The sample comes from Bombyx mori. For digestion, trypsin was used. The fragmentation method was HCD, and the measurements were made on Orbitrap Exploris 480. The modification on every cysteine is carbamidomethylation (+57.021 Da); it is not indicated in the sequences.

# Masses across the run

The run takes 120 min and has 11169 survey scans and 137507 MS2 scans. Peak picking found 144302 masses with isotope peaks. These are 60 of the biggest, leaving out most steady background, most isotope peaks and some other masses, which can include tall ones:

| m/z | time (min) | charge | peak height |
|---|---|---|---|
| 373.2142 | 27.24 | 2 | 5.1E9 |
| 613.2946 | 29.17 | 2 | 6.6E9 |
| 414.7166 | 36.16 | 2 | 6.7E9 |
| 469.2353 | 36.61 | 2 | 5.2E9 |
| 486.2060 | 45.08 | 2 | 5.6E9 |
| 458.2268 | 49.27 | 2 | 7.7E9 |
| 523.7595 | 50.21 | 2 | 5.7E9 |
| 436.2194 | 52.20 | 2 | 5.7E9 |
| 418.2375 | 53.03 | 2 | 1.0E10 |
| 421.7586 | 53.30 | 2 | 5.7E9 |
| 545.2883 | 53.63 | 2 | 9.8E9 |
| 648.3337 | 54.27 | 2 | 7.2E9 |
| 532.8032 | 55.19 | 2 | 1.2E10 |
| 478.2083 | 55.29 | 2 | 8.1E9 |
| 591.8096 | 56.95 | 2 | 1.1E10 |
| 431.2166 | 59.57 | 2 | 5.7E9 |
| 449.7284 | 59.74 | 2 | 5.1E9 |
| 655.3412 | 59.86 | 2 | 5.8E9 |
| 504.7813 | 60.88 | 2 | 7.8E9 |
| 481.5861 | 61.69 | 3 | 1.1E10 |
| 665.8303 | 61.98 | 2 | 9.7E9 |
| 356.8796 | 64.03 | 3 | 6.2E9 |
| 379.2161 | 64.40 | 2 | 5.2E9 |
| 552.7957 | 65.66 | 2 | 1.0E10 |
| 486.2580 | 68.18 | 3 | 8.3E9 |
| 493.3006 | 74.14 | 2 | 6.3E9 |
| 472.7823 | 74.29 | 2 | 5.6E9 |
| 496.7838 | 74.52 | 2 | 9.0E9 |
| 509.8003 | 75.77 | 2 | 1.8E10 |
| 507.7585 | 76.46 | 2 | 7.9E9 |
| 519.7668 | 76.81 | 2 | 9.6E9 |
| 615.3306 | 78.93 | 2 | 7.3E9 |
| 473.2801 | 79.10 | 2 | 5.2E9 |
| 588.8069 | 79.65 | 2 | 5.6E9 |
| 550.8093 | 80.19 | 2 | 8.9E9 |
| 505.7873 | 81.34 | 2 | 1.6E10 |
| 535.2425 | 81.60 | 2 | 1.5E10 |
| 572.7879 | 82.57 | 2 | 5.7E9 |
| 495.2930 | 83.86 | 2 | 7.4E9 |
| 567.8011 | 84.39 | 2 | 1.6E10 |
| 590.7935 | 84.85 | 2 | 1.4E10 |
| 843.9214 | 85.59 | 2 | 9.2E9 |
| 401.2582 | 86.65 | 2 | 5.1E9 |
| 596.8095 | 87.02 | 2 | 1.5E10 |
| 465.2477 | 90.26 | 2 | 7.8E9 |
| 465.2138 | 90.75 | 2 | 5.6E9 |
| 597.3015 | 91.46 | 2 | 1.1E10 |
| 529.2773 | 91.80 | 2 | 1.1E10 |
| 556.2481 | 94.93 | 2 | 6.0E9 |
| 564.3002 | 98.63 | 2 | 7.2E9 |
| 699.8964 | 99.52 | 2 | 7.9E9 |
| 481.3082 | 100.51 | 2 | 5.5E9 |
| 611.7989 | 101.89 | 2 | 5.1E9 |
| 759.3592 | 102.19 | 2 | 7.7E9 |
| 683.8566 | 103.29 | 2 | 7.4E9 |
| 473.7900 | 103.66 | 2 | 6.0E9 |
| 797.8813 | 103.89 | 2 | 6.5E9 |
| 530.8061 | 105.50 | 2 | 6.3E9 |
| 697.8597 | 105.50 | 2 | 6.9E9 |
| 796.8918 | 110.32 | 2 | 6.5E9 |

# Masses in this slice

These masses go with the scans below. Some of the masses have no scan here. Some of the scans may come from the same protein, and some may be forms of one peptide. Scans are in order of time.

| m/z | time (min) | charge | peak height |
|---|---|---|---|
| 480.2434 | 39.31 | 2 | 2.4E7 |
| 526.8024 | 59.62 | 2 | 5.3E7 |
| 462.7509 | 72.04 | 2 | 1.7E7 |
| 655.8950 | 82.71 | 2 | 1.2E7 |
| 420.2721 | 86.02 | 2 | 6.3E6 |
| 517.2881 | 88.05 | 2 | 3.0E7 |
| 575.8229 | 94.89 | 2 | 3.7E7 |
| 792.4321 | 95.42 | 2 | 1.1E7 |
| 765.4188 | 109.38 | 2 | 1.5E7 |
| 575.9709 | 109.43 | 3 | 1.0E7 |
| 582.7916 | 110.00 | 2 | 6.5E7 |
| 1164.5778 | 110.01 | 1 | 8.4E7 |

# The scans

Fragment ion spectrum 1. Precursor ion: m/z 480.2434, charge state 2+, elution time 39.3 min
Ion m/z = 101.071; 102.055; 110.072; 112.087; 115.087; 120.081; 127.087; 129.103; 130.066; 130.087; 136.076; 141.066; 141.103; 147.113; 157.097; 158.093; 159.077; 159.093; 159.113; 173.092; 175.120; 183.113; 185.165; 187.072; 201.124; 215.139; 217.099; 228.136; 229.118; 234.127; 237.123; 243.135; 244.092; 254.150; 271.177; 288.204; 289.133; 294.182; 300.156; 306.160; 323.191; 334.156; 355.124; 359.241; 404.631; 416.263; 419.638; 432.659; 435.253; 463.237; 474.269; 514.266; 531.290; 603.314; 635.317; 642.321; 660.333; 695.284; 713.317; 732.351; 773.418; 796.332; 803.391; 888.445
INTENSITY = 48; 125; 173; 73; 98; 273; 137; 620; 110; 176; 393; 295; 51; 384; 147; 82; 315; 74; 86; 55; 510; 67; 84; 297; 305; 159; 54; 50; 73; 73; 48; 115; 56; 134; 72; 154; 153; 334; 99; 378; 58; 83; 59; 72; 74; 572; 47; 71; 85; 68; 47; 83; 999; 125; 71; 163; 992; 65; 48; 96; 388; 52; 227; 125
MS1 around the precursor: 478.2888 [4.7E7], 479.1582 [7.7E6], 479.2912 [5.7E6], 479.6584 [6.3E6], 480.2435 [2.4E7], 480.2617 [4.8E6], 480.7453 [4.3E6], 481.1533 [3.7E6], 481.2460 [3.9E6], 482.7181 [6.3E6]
Matched peaks: 102.055 = immonium E, 112.087 = immonium R-NH3, 129.103 = a(2), 157.097 = b(2), 158.093 = y(1)-NH3, 175.120 = y(1), 228.136 = b(3), 271.177 = y(2)-NH3, 288.204 = y(2), 359.241 = y(3), 474.269 = y(4), 603.314 = y(5), 732.351 = y(6), 803.391 = y(7)
Candidates, best first: {"GVAEEDALR": 0.99}
Source protein: Transcription initiation factor IIF subunit alpha (A0A8R2GBJ4)

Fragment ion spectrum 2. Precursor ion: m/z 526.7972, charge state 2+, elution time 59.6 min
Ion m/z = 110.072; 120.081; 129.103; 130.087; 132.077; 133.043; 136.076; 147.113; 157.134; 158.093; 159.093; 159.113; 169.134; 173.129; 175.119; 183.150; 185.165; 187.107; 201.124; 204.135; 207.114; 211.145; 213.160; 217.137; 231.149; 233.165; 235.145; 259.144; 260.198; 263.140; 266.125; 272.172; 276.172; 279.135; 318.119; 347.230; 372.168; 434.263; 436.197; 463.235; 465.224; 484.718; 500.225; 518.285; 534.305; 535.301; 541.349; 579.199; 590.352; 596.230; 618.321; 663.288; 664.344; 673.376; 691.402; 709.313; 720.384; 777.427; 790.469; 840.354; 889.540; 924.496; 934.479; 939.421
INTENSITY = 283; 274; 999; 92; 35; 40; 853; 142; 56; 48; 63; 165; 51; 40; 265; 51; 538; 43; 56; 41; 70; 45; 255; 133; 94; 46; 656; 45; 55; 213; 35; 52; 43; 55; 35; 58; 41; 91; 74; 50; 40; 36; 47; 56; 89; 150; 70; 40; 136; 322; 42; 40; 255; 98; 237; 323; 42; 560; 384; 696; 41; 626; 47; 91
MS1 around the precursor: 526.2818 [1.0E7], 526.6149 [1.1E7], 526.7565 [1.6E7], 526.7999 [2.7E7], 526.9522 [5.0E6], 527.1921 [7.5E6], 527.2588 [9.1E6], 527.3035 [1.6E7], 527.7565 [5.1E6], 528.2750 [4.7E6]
Matched peaks: 120.081 = immonium F, 158.093 = y(1)-NH3, 175.119 = y(1), 259.144 = b(2)-NH3, 276.172 = b(2), 518.285 = p-NH3++, 535.301 = y(4), 664.344 = y(5), 777.427 = y(6), 924.496 = y(7)
Candidates, best first: {"KFIENFVR": 0.99}
Source protein: Major facilitator superfamily (MFS) profile domain-containing protein (A0A8R2QSF2)
Looks chimeric with: YVVTGVSSLK, charge 2, m/z 526.80; its peaks: 147.113 = y(1), 260.198 = y(2), 263.140 = b(2), 347.230 = y(3), 434.263 = y(4), 590.352 = y(6), 691.402 = y(7), 790.469 = y(8), 889.540 = y(9)

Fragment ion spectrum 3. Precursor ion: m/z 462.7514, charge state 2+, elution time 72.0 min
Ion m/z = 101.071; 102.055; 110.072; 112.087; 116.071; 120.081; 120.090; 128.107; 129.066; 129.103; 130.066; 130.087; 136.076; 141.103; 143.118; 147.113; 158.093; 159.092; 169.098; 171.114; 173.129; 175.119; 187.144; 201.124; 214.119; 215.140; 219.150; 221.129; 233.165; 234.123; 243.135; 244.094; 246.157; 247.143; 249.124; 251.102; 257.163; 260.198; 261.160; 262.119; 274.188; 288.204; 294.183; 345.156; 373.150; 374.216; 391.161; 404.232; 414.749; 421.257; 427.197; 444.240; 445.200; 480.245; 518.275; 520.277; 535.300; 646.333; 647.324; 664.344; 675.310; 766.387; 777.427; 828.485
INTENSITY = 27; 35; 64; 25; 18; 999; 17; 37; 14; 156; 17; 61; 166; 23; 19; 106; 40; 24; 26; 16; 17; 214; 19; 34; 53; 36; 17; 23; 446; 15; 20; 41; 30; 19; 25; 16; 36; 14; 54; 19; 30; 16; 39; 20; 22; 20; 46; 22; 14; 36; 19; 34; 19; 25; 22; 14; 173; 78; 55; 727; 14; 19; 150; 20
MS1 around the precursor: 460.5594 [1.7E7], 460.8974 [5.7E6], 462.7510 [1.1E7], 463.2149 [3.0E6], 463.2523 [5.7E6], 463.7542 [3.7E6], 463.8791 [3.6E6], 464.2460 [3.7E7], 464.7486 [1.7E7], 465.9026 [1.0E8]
Against scan 2, this peptide measures about 128.09 Da lighter. Recurring here: scan 2's y(1), y(4), y(5) and y(6).
Matched peaks: 102.055 = immonium E, 112.087 = immonium R-NH3, 120.081 = immonium F, 158.093 = y(1)-NH3, 175.119 = y(1), 215.140 = int(IE-CO), 219.150 = int(FV-CO), 233.165 = a(2), 234.123 = int(NF-CO), 243.135 = int(IE), 244.094 = int(EN), 247.143 = int(FV), 257.163 = y(2)-NH3, 261.160 = b(2), 262.119 = int(NF), 274.188 = y(2), 373.150 = int(ENF-H2O), 391.161 = int(ENF), 404.232 = y(3)-NH3, 421.257 = y(3), 518.275 = y(4)-NH3, 535.300 = y(4), 646.333 = y(5)-H2O, 664.344 = y(5), 777.427 = y(6)
Candidates, best first: {"FIENFVR": 0.98}
Source protein: Major facilitator superfamily (MFS) profile domain-containing protein (A0A8R2QSF2)

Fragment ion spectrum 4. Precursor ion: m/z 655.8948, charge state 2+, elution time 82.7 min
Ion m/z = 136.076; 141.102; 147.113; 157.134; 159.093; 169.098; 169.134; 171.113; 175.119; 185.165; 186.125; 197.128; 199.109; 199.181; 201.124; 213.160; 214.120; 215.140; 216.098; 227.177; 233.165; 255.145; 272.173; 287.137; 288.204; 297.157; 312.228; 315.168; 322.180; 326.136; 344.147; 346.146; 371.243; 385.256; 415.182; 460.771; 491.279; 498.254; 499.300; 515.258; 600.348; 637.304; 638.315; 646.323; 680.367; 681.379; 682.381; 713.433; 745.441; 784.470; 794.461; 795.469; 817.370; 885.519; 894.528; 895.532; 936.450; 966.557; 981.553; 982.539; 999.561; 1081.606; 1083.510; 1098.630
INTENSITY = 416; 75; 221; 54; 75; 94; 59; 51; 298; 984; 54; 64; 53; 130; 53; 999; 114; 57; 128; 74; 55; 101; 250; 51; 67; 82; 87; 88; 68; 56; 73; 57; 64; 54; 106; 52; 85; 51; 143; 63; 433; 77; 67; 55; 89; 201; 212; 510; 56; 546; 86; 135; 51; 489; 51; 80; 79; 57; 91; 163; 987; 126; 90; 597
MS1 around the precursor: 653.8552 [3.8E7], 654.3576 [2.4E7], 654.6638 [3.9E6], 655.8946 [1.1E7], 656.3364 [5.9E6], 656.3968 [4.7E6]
Matched peaks: 175.119 = y(1), 185.165 = a(2), 186.125 = int(VN-CO), 197.128 = int(IT-H2O), 213.160 = b(2), 214.120 = int(VN), 215.140 = int(IT), 216.098 = int(NT), 255.145 = y(2)-NH3, 272.173 = y(2), 287.137 = int(NTA), 297.157 = int(VNT-H2O), 312.228 = b(3), 315.168 = int(VNT), 385.256 = y(3), 491.279 = y(9)-H2O++, 499.300 = y(4), 600.348 = y(5), 713.433 = y(6), 784.470 = y(7), 795.469 = b(8)-NH3, 885.519 = y(8), 981.553 = y(9)-H2O, 982.539 = y(9)-NH3, 999.561 = y(9), 1081.606 = y(10)-NH3, 1098.630 = y(10)
Candidates, best first: {"VLVNTAITNLPR": 0.99}
Source protein: 71 kDa protein (100620062, F6LXF5)

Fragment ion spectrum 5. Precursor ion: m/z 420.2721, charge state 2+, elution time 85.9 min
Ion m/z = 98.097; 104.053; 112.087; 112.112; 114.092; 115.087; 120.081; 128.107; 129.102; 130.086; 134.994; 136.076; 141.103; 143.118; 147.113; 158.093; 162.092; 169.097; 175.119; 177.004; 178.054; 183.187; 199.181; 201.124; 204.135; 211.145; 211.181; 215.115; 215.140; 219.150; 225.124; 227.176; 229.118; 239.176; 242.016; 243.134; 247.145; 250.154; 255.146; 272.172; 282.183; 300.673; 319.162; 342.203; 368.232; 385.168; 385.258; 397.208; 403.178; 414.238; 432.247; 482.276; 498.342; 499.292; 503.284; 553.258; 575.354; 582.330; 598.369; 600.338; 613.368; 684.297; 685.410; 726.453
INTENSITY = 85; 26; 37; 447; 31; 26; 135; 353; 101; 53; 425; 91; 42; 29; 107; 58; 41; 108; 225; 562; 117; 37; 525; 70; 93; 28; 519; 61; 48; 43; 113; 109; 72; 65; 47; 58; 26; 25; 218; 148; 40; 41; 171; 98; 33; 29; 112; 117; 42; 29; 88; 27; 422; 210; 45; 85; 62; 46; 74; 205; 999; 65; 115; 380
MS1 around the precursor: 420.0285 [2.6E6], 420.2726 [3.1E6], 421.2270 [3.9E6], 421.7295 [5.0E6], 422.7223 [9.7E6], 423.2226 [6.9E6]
Matched peaks: 112.087 = immonium R-NH3, 158.093 = y(1)-NH3, 175.119 = y(1), 199.181 = a(2), 227.176 = b(2), 255.146 = y(2)-NH3, 272.172 = y(2), 342.203 = b(3), 368.232 = y(3)-NH3, 385.258 = y(3), 498.342 = y(4), 613.368 = y(5), 726.453 = y(6)
Candidates, best first: {"ILDILPR": 0.99}
Source protein: 71 kDa protein (100620062, F6LXF5)

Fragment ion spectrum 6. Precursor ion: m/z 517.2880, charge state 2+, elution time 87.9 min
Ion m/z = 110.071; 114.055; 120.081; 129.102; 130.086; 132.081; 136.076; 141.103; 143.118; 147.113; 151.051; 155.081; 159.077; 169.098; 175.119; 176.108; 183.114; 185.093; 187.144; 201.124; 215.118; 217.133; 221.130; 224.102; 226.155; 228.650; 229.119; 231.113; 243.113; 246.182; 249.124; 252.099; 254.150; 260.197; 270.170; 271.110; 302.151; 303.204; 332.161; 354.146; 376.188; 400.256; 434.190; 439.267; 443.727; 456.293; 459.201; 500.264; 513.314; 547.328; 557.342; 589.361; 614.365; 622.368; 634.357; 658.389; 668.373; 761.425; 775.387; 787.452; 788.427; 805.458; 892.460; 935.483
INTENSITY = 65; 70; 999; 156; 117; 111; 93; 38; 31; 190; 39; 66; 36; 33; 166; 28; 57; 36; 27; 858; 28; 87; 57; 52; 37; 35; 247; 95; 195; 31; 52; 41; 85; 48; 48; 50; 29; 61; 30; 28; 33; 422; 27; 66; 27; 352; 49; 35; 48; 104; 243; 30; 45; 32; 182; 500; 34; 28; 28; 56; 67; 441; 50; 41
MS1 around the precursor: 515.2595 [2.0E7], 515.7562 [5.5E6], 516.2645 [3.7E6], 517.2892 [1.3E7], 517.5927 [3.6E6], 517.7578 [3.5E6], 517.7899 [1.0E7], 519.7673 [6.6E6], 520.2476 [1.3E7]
Matched peaks: 120.081 = immonium F, 141.103 = int(PA-CO), 169.098 = int(PA), 175.119 = y(1), 201.124 = a(2), 221.130 = int(FT-CO), 228.650 = y(4)++, 229.119 = b(2), 231.113 = int(FT-H2O), 249.124 = int(FT), 270.170 = y(5)-H2O++, 376.188 = b(3), 439.267 = y(4)-NH3, 456.293 = y(4), 557.342 = y(5), 658.389 = y(6), 787.452 = y(7)-H2O, 788.427 = y(7)-NH3, 805.458 = y(7)
Candidates, best first: {"DLFTTPALR": 0.99}
Source protein: Major facilitator superfamily (MFS) profile domain-containing protein (A0A8R2QSF2)

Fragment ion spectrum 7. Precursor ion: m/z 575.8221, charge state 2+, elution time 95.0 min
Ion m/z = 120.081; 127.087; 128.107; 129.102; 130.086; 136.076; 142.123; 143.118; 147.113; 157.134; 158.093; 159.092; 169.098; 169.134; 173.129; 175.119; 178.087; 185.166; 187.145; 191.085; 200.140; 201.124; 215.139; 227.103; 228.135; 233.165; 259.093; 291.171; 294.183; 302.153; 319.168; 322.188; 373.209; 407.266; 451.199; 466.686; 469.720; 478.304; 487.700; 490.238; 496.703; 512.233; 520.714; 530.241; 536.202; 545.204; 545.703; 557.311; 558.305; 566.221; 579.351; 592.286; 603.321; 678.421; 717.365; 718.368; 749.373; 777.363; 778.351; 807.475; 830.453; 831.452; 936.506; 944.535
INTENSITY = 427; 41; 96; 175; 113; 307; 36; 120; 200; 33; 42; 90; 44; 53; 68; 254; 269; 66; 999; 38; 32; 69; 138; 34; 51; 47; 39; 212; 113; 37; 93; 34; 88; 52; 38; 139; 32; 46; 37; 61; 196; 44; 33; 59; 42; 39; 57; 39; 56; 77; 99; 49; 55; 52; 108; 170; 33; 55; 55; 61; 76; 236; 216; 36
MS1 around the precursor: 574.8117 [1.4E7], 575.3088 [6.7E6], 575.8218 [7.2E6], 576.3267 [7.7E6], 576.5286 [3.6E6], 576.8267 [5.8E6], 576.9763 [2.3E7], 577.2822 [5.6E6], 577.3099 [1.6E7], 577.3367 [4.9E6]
Matched peaks: 120.081 = immonium F, 129.102 = y(1)-H2O, 130.086 = y(1)-NH3, 147.113 = y(1), 187.145 = a(2), 215.139 = b(2), 294.183 = y(2), 407.266 = y(3), 478.304 = y(4), 579.351 = y(5), 678.421 = y(6), 936.506 = y(8)
Candidates, best first: {"TIEEVTALFK": 0.99}
Source protein: Major facilitator superfamily (MFS) profile domain-containing protein (A0A8R2QSF2)

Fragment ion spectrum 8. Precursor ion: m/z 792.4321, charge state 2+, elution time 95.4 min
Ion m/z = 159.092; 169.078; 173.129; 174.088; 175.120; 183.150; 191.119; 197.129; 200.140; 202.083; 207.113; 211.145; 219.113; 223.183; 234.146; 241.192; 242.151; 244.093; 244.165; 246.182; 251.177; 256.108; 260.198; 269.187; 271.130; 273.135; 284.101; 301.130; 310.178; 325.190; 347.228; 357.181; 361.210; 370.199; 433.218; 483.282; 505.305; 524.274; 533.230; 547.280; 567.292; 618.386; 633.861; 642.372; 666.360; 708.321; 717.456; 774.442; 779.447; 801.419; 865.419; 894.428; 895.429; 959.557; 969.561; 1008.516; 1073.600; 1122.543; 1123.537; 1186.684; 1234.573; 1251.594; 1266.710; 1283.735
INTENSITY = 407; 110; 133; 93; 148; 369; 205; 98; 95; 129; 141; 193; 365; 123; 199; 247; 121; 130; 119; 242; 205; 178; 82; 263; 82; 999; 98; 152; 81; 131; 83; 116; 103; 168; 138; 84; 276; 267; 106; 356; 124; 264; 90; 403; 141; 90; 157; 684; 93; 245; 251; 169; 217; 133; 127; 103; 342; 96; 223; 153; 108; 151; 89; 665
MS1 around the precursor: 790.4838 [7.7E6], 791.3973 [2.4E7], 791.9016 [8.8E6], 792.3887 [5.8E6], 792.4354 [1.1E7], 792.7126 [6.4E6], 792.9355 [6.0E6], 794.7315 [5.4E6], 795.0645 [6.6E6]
Matched peaks: 159.092 = immonium W, 234.146 = y(2), 273.135 = a(2), 284.101 = b(2)-NH3, 301.130 = b(2), 325.190 = int(PLN), 347.228 = y(3), 505.305 = y(5), 567.292 = int(PLNNQ), 618.386 = y(6), 633.861 = y(12)-NH3++, 642.372 = y(12)++, 666.360 = int(PLNNQV), 717.456 = y(7), 959.557 = y(9), 1073.600 = y(10), 1186.684 = y(11), 1266.710 = y(12)-NH3, 1283.735 = y(12)
Candidates, best first: {"NWPLNNQVIGTLSK": 0.99}
Source protein: Uncharacterized protein (A0A8R2M0H6)

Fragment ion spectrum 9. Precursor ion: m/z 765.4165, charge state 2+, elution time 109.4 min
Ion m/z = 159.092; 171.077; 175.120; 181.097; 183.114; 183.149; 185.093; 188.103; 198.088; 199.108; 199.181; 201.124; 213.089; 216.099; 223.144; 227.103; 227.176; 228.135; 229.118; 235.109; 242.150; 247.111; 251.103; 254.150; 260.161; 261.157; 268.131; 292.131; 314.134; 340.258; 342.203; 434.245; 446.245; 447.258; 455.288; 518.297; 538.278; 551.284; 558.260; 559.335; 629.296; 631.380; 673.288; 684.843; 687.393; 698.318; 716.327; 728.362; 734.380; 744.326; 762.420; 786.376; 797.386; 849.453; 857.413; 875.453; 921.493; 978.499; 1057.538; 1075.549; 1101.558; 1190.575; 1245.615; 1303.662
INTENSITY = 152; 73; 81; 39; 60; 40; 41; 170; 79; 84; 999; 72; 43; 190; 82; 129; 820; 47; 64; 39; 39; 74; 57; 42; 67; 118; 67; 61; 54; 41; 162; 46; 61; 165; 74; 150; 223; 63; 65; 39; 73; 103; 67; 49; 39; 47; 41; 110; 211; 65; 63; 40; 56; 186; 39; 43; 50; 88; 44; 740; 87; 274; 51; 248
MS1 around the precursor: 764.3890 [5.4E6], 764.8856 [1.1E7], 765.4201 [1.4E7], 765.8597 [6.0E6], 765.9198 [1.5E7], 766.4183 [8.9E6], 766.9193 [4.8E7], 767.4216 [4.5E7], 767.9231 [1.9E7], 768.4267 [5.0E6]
Matched peaks: 185.093 = int(DP-CO), 199.108 = int(PE-CO), 199.181 = a(2), 201.124 = int(LD-CO), 213.089 = int(DP), 227.103 = int(PE), 227.176 = b(2), 229.118 = int(LD), 261.157 = y(2), 314.134 = int(PES), 340.258 = b(3), 342.203 = int(LLD), 447.258 = y(4), 455.288 = b(4), 518.297 = y(5), 538.278 = y(10)++, 558.260 = int(PESML), 629.296 = int(PESMLA), 631.380 = y(6), 762.420 = y(7), 849.453 = y(8), 978.499 = y(9), 1057.538 = y(10)-H2O, 1075.549 = y(10), 1190.575 = y(11), 1303.662 = y(12)
Candidates, best first: {"ILLDPESMLASVNK": 0.99}
Source protein: WH1 domain-containing protein (A0A8R2R435)

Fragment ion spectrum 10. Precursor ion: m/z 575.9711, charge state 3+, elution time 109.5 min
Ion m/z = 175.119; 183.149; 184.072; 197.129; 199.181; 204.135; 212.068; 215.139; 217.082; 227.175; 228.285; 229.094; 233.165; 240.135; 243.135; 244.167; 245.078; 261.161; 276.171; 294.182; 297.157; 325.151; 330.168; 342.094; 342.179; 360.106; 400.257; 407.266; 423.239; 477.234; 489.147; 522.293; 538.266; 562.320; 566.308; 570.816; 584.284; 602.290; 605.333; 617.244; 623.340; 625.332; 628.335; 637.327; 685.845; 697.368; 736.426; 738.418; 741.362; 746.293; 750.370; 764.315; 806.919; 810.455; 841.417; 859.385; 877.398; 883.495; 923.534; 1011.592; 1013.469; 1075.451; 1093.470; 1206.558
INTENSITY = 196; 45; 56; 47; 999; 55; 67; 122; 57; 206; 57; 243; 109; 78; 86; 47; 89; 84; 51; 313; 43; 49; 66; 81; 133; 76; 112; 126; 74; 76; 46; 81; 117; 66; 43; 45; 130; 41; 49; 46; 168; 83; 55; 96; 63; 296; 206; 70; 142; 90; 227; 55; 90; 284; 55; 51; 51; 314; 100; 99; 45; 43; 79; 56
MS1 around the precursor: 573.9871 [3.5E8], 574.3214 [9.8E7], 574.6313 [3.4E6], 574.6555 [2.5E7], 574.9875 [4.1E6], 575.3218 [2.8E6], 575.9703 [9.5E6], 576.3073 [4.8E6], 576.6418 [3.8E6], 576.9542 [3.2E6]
Matched peaks: 197.129 = int(LT-H2O), 199.181 = a(2), 204.135 = y(3)++, 215.139 = int(LT), 217.082 = int(TD), 227.175 = b(2), 233.165 = int(FL-CO), 243.135 = int(IE), 245.078 = int(ED), 261.161 = int(FL), 276.171 = y(2)-H2O, 294.182 = y(2), 330.168 = int(LTD), 342.094 = int(EDD-H2O), 360.106 = int(EDD), 407.266 = y(3), 477.234 = int(FLTD), 489.147 = int(EDDE), 522.293 = y(4), 570.816 = y(9)++, 605.333 = y(5)-H2O, 623.340 = y(5), 628.335 = y(10)++, 685.845 = y(11)++, 736.426 = y(6), 741.362 = y(12)-H2O++, 750.370 = y(12)++, 806.919 = y(13)++, 883.495 = y(7), 1011.592 = y(8)
Candidates, best first: {"LIEDDEKFLTDLFK": 0.99}
Source protein: WH1 domain-containing protein (A0A8R2R435)

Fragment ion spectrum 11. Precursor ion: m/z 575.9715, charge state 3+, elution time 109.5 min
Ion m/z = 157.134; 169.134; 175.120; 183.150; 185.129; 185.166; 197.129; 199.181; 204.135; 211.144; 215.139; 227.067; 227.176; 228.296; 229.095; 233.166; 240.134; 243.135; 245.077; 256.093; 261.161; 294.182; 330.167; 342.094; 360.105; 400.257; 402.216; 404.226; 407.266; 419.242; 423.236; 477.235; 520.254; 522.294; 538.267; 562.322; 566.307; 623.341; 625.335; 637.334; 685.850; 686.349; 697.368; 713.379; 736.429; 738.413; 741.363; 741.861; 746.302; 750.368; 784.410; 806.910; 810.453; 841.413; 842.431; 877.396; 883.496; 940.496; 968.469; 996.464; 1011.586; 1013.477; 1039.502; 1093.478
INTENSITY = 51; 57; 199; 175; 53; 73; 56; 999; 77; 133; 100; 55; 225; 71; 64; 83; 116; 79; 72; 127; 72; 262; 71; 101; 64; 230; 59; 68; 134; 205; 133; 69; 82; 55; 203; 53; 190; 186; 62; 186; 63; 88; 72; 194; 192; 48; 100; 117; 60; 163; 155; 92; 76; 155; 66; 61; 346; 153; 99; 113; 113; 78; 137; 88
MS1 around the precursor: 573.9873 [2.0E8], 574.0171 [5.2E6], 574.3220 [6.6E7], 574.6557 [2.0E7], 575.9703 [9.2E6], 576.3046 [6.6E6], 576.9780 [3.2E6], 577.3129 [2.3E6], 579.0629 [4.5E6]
Same precursor as scan 10 and at about the same time. Shared peaks include that scan's y(4), y(5), y(6), y(7), y(8), y(11)++, y(12)++ and y(13)++.
Matched peaks: 199.181 = a(2), 204.135 = y(3)++, 227.176 = b(2), 294.182 = y(2), 330.167 = int(LTD), 342.094 = int(EDD-H2O), 360.105 = int(EDD), 407.266 = y(3), 477.235 = int(FLTD), 522.294 = y(4), 623.341 = y(5), 685.850 = y(11)++, 686.349 = y(11)++ isotope, 736.429 = y(6), 741.363 = y(12)-H2O++, 741.861 = y(12)-NH3++, 750.368 = y(12)++, 806.910 = y(13)++, 883.496 = y(7), 1011.586 = y(8)
Candidates, best first: {"LIEDDEKFLTDLFK": 0.99}
Source protein: WH1 domain-containing protein (A0A8R2R435)

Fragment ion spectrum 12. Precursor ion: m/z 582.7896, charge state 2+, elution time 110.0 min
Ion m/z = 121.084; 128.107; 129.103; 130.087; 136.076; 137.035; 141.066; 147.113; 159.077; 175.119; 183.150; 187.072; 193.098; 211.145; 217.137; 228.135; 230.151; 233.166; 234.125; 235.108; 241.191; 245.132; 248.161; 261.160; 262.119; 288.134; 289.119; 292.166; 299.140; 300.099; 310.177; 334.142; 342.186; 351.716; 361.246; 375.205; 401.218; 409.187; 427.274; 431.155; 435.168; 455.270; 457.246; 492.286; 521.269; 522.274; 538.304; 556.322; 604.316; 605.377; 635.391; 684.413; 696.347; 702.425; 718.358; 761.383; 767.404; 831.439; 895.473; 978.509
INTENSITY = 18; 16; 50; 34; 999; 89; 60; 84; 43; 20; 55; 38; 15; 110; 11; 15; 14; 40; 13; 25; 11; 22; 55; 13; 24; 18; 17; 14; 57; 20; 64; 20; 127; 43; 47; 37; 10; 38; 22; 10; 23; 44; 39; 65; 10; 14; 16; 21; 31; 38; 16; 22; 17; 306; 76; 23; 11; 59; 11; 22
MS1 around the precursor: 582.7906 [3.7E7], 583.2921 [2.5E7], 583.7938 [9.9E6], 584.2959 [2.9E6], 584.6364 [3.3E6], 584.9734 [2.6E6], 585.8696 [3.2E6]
Matched peaks: 129.103 = y(1)-H2O, 130.087 = y(1)-NH3, 136.076 = immonium Y, 147.113 = y(1), 159.077 = a(2), 187.072 = b(2), 228.135 = int(LN), 233.166 = int(FL-CO), 234.125 = int(NF-CO), 261.160 = int(FL), 262.119 = int(NF), 292.166 = y(2)-H2O, 310.177 = y(2), 334.142 = b(3), 375.205 = int(FLN), 409.187 = int(NFF), 457.246 = y(3), 522.274 = int(FLNF), 604.316 = y(4), 718.358 = y(5), 831.439 = y(6), 978.509 = y(7)
Candidates, best first: {"ADFLNFFYK": 0.99}
Source protein: WH1 domain-containing protein (A0A8R2R435)

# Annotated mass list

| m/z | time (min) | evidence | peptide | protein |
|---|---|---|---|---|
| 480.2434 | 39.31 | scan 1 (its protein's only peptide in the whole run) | GVAEEDALR | Transcription initiation factor IIF subunit alpha (A0A8R2GBJ4) (rests on one peptide) |
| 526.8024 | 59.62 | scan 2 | KFIENFVR | Major facilitator superfamily (MFS) profile domain-containing protein (A0A8R2QSF2) |
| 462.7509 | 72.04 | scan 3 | FIENFVR | Major facilitator superfamily (MFS) profile domain-containing protein (A0A8R2QSF2) |
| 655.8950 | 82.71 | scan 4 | VLVNTAITNLPR | 71 kDa protein (F6LXF5) |
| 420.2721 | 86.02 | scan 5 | ILDILPR | 71 kDa protein (F6LXF5) |
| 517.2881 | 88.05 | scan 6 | DLFTTPALR | Major facilitator superfamily (MFS) profile domain-containing protein (A0A8R2QSF2) |
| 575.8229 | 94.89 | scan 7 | TIEEVTALFK | Major facilitator superfamily (MFS) profile domain-containing protein (A0A8R2QSF2) |
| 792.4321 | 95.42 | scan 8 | NWPLNNQVIGTLSK | Uncharacterized protein (A0A8R2M0H6) |
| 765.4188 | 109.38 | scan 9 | ILLDPESMLASVNK | WH1 domain-containing protein (A0A8R2R435) |
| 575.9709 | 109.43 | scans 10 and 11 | LIEDDEKFLTDLFK | WH1 domain-containing protein (A0A8R2R435) |
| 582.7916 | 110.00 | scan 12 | ADFLNFFYK | WH1 domain-containing protein (A0A8R2R435) |
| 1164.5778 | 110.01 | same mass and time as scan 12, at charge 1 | ADFLNFFYK | WH1 domain-containing protein (A0A8R2R435) |

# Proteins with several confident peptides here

- Scans 2, 3, 6 and 7: 4 peptides of Major facilitator superfamily (MFS) profile domain-containing protein (A0A8R2QSF2). These scans cover residues 77-84, 291-299 and 491-500 of its 501 residues.
- Scans 4 and 5: 2 peptides of 71 kDa protein (100620062, F6LXF5). These scans cover residues 175-181 and 617-628 of its 640 residues.
- Scans 9, 10, 11 and 12: 3 peptides of WH1 domain-containing protein (A0A8R2R435). These scans cover residues 305-318, 443-456 and 460-468 of its 794 residues.